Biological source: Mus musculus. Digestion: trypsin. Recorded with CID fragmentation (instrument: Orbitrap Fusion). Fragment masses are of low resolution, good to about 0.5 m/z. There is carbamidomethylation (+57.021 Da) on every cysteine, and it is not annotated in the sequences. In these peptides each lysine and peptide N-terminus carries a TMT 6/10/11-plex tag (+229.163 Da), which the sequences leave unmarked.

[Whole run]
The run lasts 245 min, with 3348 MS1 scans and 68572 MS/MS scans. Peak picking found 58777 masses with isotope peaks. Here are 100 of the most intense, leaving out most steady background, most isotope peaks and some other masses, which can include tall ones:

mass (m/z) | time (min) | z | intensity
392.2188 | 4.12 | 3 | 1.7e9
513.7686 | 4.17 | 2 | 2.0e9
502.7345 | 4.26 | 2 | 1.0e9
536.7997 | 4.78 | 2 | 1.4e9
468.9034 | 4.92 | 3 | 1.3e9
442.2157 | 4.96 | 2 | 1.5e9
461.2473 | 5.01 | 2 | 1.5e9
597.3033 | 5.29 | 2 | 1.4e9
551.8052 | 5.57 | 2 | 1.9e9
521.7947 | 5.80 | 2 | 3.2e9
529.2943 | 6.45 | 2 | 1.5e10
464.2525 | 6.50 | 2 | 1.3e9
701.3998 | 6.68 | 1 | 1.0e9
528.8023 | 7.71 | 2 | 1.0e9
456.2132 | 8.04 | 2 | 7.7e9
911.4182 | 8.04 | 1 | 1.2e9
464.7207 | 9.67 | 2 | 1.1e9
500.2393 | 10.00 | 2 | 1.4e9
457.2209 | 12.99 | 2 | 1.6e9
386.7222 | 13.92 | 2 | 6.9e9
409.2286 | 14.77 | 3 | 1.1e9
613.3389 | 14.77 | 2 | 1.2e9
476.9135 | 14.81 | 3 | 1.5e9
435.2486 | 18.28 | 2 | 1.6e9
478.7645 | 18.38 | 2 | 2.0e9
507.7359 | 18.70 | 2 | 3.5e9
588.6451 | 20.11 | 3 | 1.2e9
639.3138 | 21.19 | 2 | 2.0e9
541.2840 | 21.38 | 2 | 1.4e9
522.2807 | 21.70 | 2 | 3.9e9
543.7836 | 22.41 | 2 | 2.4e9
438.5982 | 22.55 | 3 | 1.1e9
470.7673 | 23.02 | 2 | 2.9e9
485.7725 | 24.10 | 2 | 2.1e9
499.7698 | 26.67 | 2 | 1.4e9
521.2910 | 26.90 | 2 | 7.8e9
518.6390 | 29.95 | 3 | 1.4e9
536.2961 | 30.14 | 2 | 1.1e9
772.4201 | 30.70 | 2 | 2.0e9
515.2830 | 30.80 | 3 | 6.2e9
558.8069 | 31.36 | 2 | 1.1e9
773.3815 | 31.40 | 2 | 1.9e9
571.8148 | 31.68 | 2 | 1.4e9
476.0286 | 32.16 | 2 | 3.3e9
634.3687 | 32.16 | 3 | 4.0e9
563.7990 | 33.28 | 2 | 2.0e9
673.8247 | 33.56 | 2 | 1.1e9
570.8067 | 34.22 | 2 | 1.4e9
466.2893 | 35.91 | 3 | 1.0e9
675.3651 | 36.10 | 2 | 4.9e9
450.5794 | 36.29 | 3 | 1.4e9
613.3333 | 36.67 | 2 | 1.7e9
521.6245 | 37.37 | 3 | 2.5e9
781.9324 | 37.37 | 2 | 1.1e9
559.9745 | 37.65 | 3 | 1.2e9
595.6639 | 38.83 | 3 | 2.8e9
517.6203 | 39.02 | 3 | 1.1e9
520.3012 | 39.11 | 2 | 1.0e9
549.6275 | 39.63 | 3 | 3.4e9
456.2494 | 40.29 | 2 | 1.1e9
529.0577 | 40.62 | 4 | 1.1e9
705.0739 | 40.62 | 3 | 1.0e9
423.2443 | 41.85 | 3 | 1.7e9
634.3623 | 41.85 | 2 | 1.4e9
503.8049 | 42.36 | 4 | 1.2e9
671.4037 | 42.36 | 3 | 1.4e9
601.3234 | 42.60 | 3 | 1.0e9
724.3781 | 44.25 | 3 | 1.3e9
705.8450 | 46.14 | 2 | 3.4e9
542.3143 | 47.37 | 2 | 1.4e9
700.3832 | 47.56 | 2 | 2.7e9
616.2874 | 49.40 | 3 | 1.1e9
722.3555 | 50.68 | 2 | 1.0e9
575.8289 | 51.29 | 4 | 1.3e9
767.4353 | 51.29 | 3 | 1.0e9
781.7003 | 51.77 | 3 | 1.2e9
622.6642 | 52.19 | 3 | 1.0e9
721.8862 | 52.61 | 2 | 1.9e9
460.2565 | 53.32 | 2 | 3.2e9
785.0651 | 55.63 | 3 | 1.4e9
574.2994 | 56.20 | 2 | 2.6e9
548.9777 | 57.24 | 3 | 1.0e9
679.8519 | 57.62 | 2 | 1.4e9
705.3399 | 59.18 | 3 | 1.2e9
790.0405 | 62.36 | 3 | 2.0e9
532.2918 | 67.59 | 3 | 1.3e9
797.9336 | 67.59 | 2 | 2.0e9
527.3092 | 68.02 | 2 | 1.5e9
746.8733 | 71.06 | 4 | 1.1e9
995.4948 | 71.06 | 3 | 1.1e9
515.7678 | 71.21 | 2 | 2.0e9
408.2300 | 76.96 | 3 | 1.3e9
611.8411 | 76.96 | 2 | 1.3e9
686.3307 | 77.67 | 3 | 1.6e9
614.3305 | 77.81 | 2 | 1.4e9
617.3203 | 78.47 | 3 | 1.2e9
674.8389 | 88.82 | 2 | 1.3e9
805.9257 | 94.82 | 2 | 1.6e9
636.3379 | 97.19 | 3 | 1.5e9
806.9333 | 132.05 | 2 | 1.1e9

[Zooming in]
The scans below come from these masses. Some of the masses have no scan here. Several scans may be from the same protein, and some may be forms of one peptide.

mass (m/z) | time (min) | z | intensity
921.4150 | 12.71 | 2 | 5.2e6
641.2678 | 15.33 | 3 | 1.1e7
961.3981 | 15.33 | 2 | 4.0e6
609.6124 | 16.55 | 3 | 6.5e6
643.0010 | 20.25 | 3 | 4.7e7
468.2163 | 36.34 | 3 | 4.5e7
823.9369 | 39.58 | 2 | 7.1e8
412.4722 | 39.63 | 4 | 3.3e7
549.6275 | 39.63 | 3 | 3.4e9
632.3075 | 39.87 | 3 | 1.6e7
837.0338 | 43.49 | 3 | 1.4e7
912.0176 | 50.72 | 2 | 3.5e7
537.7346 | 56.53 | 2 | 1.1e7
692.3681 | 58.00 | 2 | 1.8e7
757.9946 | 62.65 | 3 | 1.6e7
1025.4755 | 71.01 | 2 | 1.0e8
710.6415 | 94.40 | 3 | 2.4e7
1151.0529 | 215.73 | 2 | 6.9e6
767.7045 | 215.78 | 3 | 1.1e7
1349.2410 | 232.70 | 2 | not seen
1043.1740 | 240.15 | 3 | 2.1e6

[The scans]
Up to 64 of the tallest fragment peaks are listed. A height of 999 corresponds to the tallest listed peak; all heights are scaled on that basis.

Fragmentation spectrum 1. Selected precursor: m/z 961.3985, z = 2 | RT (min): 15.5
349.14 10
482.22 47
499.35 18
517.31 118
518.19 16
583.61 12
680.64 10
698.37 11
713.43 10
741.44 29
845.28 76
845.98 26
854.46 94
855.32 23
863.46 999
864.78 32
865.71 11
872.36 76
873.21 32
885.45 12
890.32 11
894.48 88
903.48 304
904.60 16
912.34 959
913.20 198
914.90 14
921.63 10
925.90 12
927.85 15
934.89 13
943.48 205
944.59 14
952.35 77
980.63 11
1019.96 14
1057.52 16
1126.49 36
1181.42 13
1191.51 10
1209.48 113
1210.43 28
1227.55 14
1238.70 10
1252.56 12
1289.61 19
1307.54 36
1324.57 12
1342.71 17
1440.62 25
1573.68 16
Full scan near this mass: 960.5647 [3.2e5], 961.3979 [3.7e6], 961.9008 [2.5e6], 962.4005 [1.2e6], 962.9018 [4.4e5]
Top candidate: HDTSASTQS[+79.9663]T[+79.9663]PASSR
Estimated probability: 60%
Lower-ranked matches: HDTSAS[+79.9663]TQST[+79.9663]PASSR (prob. 15%); HDTSAST[+79.9663]QST[+79.9663]PASSR (prob. 5%); something else (prob. 20%)
Localization is not certain.
Peak labels, assuming the first:
  517.31 y5
  1440.62 y13
  482.22 b2
  741.44 b5
  1342.71 y13-H3PO4
  1126.49 b9-H3PO4
  1307.54 b10-H3PO4
  912.34 precursor-H3PO4++
  952.35 precursor-H2O++
  518.19 y5 M+1

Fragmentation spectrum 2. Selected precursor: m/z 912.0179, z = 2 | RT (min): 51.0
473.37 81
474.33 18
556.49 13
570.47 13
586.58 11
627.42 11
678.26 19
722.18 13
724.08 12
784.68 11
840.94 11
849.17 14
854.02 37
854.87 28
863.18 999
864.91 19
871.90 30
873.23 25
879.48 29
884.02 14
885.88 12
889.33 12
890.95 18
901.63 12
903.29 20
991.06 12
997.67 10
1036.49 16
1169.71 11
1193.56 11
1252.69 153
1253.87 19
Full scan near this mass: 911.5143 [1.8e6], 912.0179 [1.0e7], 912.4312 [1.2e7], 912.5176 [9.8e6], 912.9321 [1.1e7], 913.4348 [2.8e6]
Top candidate: not identified

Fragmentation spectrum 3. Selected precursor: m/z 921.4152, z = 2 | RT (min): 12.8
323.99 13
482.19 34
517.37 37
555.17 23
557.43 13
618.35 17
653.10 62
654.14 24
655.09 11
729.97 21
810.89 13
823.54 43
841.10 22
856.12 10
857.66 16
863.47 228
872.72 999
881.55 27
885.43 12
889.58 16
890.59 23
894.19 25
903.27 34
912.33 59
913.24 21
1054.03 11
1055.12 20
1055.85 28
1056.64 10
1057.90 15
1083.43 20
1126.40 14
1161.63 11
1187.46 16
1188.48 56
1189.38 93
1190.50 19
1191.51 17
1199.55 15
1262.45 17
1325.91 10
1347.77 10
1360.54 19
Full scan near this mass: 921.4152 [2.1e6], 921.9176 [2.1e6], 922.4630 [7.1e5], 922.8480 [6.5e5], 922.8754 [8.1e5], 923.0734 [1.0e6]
Top candidate: HDTSASTQS[+79.9663]TPASSR
Estimated probability: 55%
Lower-ranked matches: HDTSAS[+79.9663]TQSTPASSR (prob. 10%); HDTSASTQST[+79.9663]PASSR (prob. 10%); HDTS[+79.9663]ASTQSTPASSR (prob. 5%); something else (prob. 20%)
Localization is not certain.
Peak labels, assuming the first:
  517.37 y5
  482.19 b2
  1083.43 y10-H2O
  1161.63 y12-H3PO4
  555.17 a3
  872.72 precursor-H3PO4++

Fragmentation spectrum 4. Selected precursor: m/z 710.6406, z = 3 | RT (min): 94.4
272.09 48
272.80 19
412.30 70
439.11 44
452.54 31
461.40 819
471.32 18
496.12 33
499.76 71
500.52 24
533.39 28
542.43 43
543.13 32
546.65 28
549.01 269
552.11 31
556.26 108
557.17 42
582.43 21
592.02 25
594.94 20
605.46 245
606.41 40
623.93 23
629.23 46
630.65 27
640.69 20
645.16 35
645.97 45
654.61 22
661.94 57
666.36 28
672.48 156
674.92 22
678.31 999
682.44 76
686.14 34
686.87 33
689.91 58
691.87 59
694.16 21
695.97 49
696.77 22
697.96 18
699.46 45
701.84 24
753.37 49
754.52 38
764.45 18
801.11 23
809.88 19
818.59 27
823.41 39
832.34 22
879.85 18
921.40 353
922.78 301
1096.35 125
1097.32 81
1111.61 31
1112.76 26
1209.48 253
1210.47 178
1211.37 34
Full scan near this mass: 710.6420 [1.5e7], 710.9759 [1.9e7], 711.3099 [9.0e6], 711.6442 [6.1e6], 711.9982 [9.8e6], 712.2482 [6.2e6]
Top candidate: GDQVS[+79.9663]QN[+0.9840]GLPAEQGS[+79.9663]PR
Estimated probability: 75%
Lower-ranked matches: GDQ[+0.9840]VS[+79.9663]QNGLPAEQGS[+79.9663]PR (prob. 10%); GDQVS[+79.9663]Q[+0.9840]NGLPAEQGS[+79.9663]PR (prob. 5%)
Peak labels, assuming the first:
  272.09 y2
  439.11 y3
  496.12 y4
  753.37 y6
  921.40 y8
  461.40 y8++
  922.78 y16++
  629.23 b4
  1096.35 b8
  549.01 b8++
  1209.48 b9
  605.46 b9++
  823.41 y8-H3PO4
  412.30 y8-H3PO4++
  499.76 b8-H3PO4++
  556.26 b9-H3PO4++
  678.31 precursor-H3PO4+++
  1097.32 b8 M+1
  1210.47 b9 M+1

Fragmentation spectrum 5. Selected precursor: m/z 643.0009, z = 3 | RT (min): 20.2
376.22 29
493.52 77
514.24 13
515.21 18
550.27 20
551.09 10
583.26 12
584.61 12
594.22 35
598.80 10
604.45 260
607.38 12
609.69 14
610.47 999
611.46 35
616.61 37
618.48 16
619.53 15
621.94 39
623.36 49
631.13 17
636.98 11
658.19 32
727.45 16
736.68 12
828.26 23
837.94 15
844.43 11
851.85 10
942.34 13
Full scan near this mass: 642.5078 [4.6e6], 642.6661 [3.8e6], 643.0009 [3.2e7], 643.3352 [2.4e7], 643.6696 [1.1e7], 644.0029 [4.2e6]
Top candidate: none found

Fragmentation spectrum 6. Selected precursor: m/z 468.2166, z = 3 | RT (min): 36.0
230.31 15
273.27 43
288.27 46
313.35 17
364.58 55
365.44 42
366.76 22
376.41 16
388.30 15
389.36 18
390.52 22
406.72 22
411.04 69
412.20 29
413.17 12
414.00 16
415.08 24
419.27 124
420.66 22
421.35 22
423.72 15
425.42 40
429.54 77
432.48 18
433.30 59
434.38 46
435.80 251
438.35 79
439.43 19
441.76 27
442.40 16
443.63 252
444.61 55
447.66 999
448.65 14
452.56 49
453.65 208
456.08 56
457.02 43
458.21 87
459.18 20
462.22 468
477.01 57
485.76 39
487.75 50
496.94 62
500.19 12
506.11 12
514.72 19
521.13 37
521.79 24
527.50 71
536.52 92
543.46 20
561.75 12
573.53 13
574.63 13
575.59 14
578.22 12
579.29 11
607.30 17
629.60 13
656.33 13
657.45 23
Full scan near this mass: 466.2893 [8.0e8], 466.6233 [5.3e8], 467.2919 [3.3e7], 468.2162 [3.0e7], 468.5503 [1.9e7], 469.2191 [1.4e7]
Top candidate: no reliable match

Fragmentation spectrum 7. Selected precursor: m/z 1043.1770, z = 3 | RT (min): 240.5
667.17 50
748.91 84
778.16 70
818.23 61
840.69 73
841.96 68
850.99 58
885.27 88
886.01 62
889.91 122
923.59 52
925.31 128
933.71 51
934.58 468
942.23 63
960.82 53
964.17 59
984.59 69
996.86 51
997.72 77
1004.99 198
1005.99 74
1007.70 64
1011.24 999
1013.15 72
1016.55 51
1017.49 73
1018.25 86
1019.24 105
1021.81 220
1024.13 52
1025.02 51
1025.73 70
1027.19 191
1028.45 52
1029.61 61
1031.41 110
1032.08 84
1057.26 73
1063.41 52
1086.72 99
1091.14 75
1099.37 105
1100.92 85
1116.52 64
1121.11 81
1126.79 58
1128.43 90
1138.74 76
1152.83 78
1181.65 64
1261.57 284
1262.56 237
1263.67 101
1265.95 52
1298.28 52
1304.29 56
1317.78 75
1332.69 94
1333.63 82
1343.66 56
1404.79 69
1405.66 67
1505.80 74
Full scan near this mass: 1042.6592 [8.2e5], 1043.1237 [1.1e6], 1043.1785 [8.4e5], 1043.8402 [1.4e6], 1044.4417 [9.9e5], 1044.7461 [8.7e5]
Top candidate: unidentified

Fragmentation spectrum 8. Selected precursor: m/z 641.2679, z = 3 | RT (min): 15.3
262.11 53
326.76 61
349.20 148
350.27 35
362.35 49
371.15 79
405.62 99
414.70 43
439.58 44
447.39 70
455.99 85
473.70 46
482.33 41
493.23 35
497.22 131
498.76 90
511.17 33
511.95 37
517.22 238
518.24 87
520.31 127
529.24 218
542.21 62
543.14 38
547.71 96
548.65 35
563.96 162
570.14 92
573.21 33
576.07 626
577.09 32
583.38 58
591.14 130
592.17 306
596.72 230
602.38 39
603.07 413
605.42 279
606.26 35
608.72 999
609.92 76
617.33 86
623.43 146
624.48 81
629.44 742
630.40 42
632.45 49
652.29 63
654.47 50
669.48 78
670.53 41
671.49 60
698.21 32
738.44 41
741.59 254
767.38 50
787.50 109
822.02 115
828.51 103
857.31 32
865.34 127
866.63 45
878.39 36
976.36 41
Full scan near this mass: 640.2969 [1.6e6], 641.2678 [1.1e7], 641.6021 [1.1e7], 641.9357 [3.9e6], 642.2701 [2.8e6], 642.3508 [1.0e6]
Top candidate: HDTSASTQS[+79.9663]T[+79.9663]PASSR
Estimated probability: 85%
Lower-ranked matches: HDTSAST[+79.9663]QST[+79.9663]PASSR (prob. 10%)
Localization is not certain.
Peak labels, assuming the first:
  262.11 y2
  349.20 y3
  517.22 y5
  698.21 y6
  865.34 y7
  497.22 y8++
  547.71 y9++
  591.14 y10++
  482.33 b2
  583.38 b3
  741.59 b5
  828.51 b6
  529.24 b8++
  787.50 b12++
  767.38 y7-H3PO4
  498.76 y9-H3PO4++
  520.31 b8-H2O++
  563.96 b9-H3PO4++
  654.47 b10-H3PO4++
  738.44 b12-H3PO4++
  822.02 b13-H2O++
  608.72 precursor-H3PO4+++
  350.27 y3 M+1
  518.24 y5 M+1

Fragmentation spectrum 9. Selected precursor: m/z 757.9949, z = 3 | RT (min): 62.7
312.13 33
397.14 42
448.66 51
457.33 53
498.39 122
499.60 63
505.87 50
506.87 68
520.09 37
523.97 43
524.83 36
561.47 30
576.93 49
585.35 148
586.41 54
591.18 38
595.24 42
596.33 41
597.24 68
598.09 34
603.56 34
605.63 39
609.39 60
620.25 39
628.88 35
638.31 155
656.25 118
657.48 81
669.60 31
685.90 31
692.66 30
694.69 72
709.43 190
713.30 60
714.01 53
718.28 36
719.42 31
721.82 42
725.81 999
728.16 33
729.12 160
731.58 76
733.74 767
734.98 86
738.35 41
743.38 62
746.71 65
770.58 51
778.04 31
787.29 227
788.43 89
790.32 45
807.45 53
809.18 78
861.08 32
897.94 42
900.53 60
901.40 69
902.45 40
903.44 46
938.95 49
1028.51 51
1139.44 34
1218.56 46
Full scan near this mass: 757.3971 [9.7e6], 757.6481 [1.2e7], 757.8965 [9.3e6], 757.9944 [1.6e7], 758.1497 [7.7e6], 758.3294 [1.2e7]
Top candidate: SGPSGNS[+79.9663]CTSQLMASGEHR
Estimated probability: 40%
Lower-ranked matches: S[+79.9663]GPSGNSCTSQLMASGEHR (prob. 25%); SGPSGNSCTS[+79.9663]QLMASGEHR (prob. 15%); SGPS[+79.9663]GNSCTSQLMASGEHR (prob. 15%)
Localization is not certain.
Peak labels, assuming the first:
  312.13 y2
  498.39 y4
  585.35 y5
  656.25 y6
  787.29 y7
  900.53 y8
  1028.51 y9
  729.12 b6
  725.81 precursor-H3PO4+++
  586.41 y5 M+1
  788.43 y7 M+1

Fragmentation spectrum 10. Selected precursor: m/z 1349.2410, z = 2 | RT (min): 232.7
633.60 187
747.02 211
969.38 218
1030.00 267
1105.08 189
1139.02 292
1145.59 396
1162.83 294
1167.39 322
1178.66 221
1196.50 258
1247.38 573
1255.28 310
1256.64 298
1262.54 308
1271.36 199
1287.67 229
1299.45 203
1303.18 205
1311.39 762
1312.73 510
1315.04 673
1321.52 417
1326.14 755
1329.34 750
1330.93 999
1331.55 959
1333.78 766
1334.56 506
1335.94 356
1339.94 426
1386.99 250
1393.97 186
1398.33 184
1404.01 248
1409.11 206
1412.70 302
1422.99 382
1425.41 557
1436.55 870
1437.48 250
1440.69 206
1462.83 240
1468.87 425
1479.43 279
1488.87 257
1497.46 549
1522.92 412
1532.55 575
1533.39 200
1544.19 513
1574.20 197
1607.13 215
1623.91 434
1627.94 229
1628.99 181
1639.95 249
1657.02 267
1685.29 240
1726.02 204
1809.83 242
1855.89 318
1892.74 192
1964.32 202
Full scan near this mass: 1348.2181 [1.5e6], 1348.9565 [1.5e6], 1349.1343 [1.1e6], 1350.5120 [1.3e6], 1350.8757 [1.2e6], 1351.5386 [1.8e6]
Top candidate: no peptide assigned

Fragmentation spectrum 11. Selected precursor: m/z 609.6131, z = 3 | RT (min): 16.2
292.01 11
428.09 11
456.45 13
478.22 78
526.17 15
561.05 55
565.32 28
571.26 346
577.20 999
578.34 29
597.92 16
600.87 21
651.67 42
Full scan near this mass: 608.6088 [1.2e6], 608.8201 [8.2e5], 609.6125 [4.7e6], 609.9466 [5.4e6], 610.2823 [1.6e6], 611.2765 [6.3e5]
Top candidate: GTLGSSGSSGGSHPSS[+79.9663]R
Estimated probability: 25%
Lower-ranked matches: GTLGSSGSSGGSHPS[+79.9663]SR (prob. 20%); something else (prob. 55%)
Localization is not certain.
Peak labels, assuming the first:
  651.67 b13++
  565.32 y5-H3PO4
  577.20 precursor-H3PO4+++

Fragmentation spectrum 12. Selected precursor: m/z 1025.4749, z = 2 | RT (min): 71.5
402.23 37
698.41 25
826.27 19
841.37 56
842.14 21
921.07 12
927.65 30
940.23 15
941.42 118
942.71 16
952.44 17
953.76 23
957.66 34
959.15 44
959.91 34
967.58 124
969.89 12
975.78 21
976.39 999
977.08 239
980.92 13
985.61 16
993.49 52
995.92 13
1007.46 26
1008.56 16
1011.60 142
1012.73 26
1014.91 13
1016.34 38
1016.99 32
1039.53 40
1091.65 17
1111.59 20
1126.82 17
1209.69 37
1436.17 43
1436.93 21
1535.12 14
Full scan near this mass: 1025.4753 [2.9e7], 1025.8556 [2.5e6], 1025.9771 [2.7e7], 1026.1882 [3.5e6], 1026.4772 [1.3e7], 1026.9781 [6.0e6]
Top candidate: GDQVS[+79.9663]QN[+0.9840]GLPAEQGSPR
Estimated probability: 70%
Lower-ranked matches: something else (prob. 30%)
Peak labels:
  841.37 y8
  1011.60 y10
  402.23 b2
  1039.53 b7
  1209.69 b9
  993.49 y10-H2O
  698.41 b5-H3PO4
  941.42 b7-H3PO4
  1111.59 b9-H3PO4
  976.39 precursor-H3PO4++
  1012.73 y10 M+1

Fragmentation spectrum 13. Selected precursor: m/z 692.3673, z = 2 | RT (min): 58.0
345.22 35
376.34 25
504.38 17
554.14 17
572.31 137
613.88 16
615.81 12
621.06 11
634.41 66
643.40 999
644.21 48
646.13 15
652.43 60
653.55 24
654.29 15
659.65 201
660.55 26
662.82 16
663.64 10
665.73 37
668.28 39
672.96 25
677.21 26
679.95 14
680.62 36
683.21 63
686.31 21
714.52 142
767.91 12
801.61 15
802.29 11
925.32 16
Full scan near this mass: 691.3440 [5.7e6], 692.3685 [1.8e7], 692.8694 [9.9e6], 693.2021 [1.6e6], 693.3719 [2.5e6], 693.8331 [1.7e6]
Top candidate: DS[+79.9663]ASPIQK
Estimated probability: 70%
Lower-ranked matches: DSAS[+79.9663]PIQK (prob. 25%)
Localization is not certain.
Peak labels, assuming the first:
  376.34 y1
  714.52 y4
  345.22 b1
  572.31 b4-H3PO4
  652.43 b4-H2O
  643.40 precursor-H3PO4++
  653.55 b4-H2O M+1

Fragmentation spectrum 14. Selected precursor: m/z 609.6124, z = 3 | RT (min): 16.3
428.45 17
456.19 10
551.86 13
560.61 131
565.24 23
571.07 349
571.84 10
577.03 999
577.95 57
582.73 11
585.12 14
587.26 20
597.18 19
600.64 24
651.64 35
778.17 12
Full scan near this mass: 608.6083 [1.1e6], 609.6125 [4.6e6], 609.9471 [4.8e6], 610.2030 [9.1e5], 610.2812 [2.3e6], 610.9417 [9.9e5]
Top candidate: GTLGSSGSSGGSHPSS[+79.9663]R
Estimated probability: 25%
Lower-ranked matches: GTLGSSGSSGGSHPS[+79.9663]SR (prob. 20%); something else (prob. 55%)
Localization is not certain.
Peak labels, assuming the first:
  651.64 b13++
  565.24 y5-H3PO4
  577.03 precursor-H3PO4+++

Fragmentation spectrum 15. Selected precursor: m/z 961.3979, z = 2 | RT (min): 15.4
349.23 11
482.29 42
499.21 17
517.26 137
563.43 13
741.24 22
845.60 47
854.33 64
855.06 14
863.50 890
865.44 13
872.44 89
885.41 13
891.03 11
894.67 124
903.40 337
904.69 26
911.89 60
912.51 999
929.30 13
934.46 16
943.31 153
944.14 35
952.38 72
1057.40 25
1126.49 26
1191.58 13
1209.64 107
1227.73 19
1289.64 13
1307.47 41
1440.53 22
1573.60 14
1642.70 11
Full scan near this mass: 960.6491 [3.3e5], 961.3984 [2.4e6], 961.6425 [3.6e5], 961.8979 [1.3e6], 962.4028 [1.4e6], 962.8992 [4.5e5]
Same neutral mass as scan 8, at another charge and at about the same time. Recurring here: scan 8's b2, b5, y3 and y5.
Top candidate: HDTSASTQS[+79.9663]T[+79.9663]PASSR
Estimated probability: 85%
Lower-ranked matches: something else (prob. 15%)
Peak labels:
  349.23 y3
  517.26 y5
  1440.53 y13
  482.29 b2
  741.24 b5
  1057.40 b8
  1573.60 b12
  1126.49 b9-H3PO4
  1307.47 b10-H3PO4
  1642.70 b13-H2O
  912.51 precursor-H3PO4++
  952.38 precursor-H2O++

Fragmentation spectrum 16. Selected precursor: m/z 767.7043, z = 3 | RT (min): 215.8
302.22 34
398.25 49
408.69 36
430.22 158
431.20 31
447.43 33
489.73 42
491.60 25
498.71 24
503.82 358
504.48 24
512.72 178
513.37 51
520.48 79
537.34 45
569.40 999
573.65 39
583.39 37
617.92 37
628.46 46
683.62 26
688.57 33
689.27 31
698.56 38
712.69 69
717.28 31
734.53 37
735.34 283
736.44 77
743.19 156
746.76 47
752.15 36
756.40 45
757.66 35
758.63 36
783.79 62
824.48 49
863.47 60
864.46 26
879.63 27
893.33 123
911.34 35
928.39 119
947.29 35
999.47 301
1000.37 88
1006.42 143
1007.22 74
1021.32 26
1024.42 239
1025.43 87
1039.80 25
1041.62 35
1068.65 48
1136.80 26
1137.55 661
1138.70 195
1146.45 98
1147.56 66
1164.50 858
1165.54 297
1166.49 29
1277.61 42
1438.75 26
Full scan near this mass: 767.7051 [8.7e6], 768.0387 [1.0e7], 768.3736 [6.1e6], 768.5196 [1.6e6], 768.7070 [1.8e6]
Top candidate: LGGS[+79.9663]AESLIPGFQPTQGDAF
Estimated probability: 90%
Lower-ranked matches: none
Peak labels:
  537.34 y5
  735.34 y7
  863.47 y8
  1164.50 y11
  1277.61 y12
  824.48 b6
  911.34 b7
  1024.42 b8
  512.72 b8++
  1137.55 b9
  617.92 b10++
  1438.75 b12
  1068.65 b19++
  717.28 y7-H2O
  1146.45 y11-H2O
  893.33 b7-H2O
  1006.42 b8-H2O
  736.44 y7 M+1
  864.46 y8 M+1
  1025.43 b8 M+1
  1138.70 b9 M+1
  1147.56 y11-H2O M+1
  1165.54 y11 M+1

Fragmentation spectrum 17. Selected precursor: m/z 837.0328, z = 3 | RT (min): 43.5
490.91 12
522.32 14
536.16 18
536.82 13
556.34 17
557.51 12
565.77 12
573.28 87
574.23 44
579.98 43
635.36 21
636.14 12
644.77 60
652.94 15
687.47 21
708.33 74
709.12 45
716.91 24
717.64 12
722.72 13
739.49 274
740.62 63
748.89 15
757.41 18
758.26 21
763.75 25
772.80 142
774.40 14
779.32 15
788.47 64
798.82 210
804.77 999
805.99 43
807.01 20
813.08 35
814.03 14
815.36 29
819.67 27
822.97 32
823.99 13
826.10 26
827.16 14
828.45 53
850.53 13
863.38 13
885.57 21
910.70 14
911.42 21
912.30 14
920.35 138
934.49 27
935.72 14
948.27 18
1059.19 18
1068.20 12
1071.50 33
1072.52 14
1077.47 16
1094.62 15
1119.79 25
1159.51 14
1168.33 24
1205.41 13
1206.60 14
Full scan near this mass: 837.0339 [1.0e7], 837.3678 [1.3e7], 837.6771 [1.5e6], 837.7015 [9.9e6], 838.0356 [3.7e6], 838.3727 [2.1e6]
Top candidate: VASAESCHSEQQEPS[+79.9663]PTAER
Estimated probability: 95%
Lower-ranked matches: none
Peak labels:
  573.28 y5
  788.47 y13++
  687.47 b5
  934.49 b7
  1071.50 b8
  579.98 b9++
  708.33 b11++
  772.80 b12++
  885.57 b14++
  920.35 b15-H3PO4++
  739.49 y7-H3PO4 or y13-H3PO4++
  804.77 precursor-H3PO4+++
  574.23 y5 M+1
  1072.52 b8 M+1

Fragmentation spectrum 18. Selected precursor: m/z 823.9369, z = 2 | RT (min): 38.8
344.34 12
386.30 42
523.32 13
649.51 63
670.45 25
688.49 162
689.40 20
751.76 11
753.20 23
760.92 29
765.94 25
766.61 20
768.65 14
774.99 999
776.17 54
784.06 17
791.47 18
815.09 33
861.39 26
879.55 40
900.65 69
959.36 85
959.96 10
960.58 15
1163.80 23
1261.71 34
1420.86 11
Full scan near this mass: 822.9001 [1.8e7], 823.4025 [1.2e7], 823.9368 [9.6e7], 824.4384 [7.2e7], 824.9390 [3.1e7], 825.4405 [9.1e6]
Top candidate: RPPS[+79.9663]PDPNTK
Estimated probability: 90%
Lower-ranked matches: none
Peak labels:
  688.49 y4
  900.65 y6
  1261.71 y9
  386.30 b1
  959.36 b6
  670.45 y4-H2O
  1163.80 y9-H3PO4
  649.51 b4-H3PO4
  861.39 b6-H3PO4
  774.99 precursor-H3PO4++
  815.09 precursor-H2O++
  689.40 y4 M+1

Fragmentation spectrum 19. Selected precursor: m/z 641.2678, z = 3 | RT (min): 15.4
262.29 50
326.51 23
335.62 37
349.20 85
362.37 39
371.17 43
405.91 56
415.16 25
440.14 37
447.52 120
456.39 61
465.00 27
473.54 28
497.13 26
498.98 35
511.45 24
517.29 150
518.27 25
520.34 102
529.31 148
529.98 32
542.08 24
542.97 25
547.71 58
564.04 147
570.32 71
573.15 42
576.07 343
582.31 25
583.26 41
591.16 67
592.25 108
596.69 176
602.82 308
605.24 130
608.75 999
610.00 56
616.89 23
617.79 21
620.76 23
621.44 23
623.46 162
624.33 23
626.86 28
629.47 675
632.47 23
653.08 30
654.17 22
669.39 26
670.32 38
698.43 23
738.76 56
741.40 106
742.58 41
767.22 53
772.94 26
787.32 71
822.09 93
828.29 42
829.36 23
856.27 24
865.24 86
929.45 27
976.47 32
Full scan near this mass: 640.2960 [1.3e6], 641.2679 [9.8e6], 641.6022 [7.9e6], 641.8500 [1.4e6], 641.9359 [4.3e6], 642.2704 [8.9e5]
The same precursor as scan 8 and at about the same time. Recurring here: that scan's b6, b8++, y2, y3, y5, y6, y7 and y9++.
Top candidate: HDTSASTQS[+79.9663]T[+79.9663]PASSR
Estimated probability: 95%
Lower-ranked matches: none
Peak labels:
  262.29 y2
  349.20 y3
  517.29 y5
  698.43 y6
  865.24 y7
  547.71 y9++
  626.86 y11++
  583.26 b3
  741.40 b5
  828.29 b6
  929.45 b7
  529.31 b8++
  767.22 y7-H3PO4
  520.34 b8-H2O++
  564.04 b9-H3PO4++
  822.09 b13-H2O++
  608.75 precursor-H3PO4+++
  518.27 y5 M+1
  742.58 b5 M+1
  829.36 b6 M+1

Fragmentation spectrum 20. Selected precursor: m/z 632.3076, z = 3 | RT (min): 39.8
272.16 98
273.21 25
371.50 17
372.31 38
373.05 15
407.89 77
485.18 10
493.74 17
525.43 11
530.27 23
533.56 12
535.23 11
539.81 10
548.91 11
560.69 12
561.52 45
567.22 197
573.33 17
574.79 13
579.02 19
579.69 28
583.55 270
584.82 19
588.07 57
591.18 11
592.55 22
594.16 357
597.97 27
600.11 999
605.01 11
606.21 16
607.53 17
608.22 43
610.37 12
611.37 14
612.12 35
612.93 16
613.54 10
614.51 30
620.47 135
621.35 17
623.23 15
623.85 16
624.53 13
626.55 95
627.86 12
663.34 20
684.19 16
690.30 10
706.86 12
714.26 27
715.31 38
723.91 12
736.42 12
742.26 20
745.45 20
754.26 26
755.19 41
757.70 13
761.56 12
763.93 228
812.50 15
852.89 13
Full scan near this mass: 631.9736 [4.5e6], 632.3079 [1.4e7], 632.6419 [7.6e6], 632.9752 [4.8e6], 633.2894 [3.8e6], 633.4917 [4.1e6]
Top candidate: unidentified

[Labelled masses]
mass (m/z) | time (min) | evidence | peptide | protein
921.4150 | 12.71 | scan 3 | HDTSASTQS[+79.9663]TPASSR (site uncertain) | Sptbn1
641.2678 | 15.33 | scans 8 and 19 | HDTSASTQS[+79.9663]T[+79.9663]PASSR | Sptbn1
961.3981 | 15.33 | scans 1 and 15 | HDTSASTQS[+79.9663]T[+79.9663]PASSR | Sptbn1
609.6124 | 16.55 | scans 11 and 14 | GTLGSSGSSGGSHPSS[+79.9663]R (only a guess) | a variant or close relative of Abi2, if the peptide is right
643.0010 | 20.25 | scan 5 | unlabelled | -
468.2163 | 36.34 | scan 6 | unlabelled | -
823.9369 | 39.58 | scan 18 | RPPS[+79.9663]PDPNTK | Sptbn1
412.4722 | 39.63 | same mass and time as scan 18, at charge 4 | RPPS[+79.9663]PDPNTK | Sptbn1
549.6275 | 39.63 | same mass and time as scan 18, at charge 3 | RPPS[+79.9663]PDPNTK | Sptbn1
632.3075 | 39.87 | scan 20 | unlabelled | -
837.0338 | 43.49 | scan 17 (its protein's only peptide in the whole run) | VASAESCHSEQQEPS[+79.9663]PTAER | Aagab (rests on one peptide)
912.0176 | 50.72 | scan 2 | unlabelled | -
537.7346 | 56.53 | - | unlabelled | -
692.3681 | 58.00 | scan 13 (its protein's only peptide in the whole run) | DS[+79.9663]ASPIQK (site uncertain) | Tcof1 (rests on one peptide)
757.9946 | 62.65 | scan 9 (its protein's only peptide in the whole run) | SGPSGNS[+79.9663]CTSQLMASGEHR (site uncertain) | Pip5k1a (rests on one peptide)
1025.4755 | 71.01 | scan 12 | GDQVS[+79.9663]QN[+0.9840]GLPAEQGSPR (uncertain) | Sptbn1, if the peptide is right
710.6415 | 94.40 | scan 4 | GDQVS[+79.9663]QN[+0.9840]GLPAEQGS[+79.9663]PR (uncertain) | Sptbn1
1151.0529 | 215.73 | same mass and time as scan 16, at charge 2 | LGGS[+79.9663]AESLIPGFQPTQGDAF | Aak1
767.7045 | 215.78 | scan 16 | LGGS[+79.9663]AESLIPGFQPTQGDAF | Aak1
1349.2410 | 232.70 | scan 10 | unlabelled | -
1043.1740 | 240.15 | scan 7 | unlabelled | -

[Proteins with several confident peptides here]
- Scans 1, 3, 4, 8, 15, 18 and 19: 3 peptides of Spectrin beta chain, non-erythrocytic 1 (Sptbn1, Q62261). These scans cover residues 2099-2108, 2123-2139 and 2310-2324 of its 2363 residues. Scan 12 may belong here too.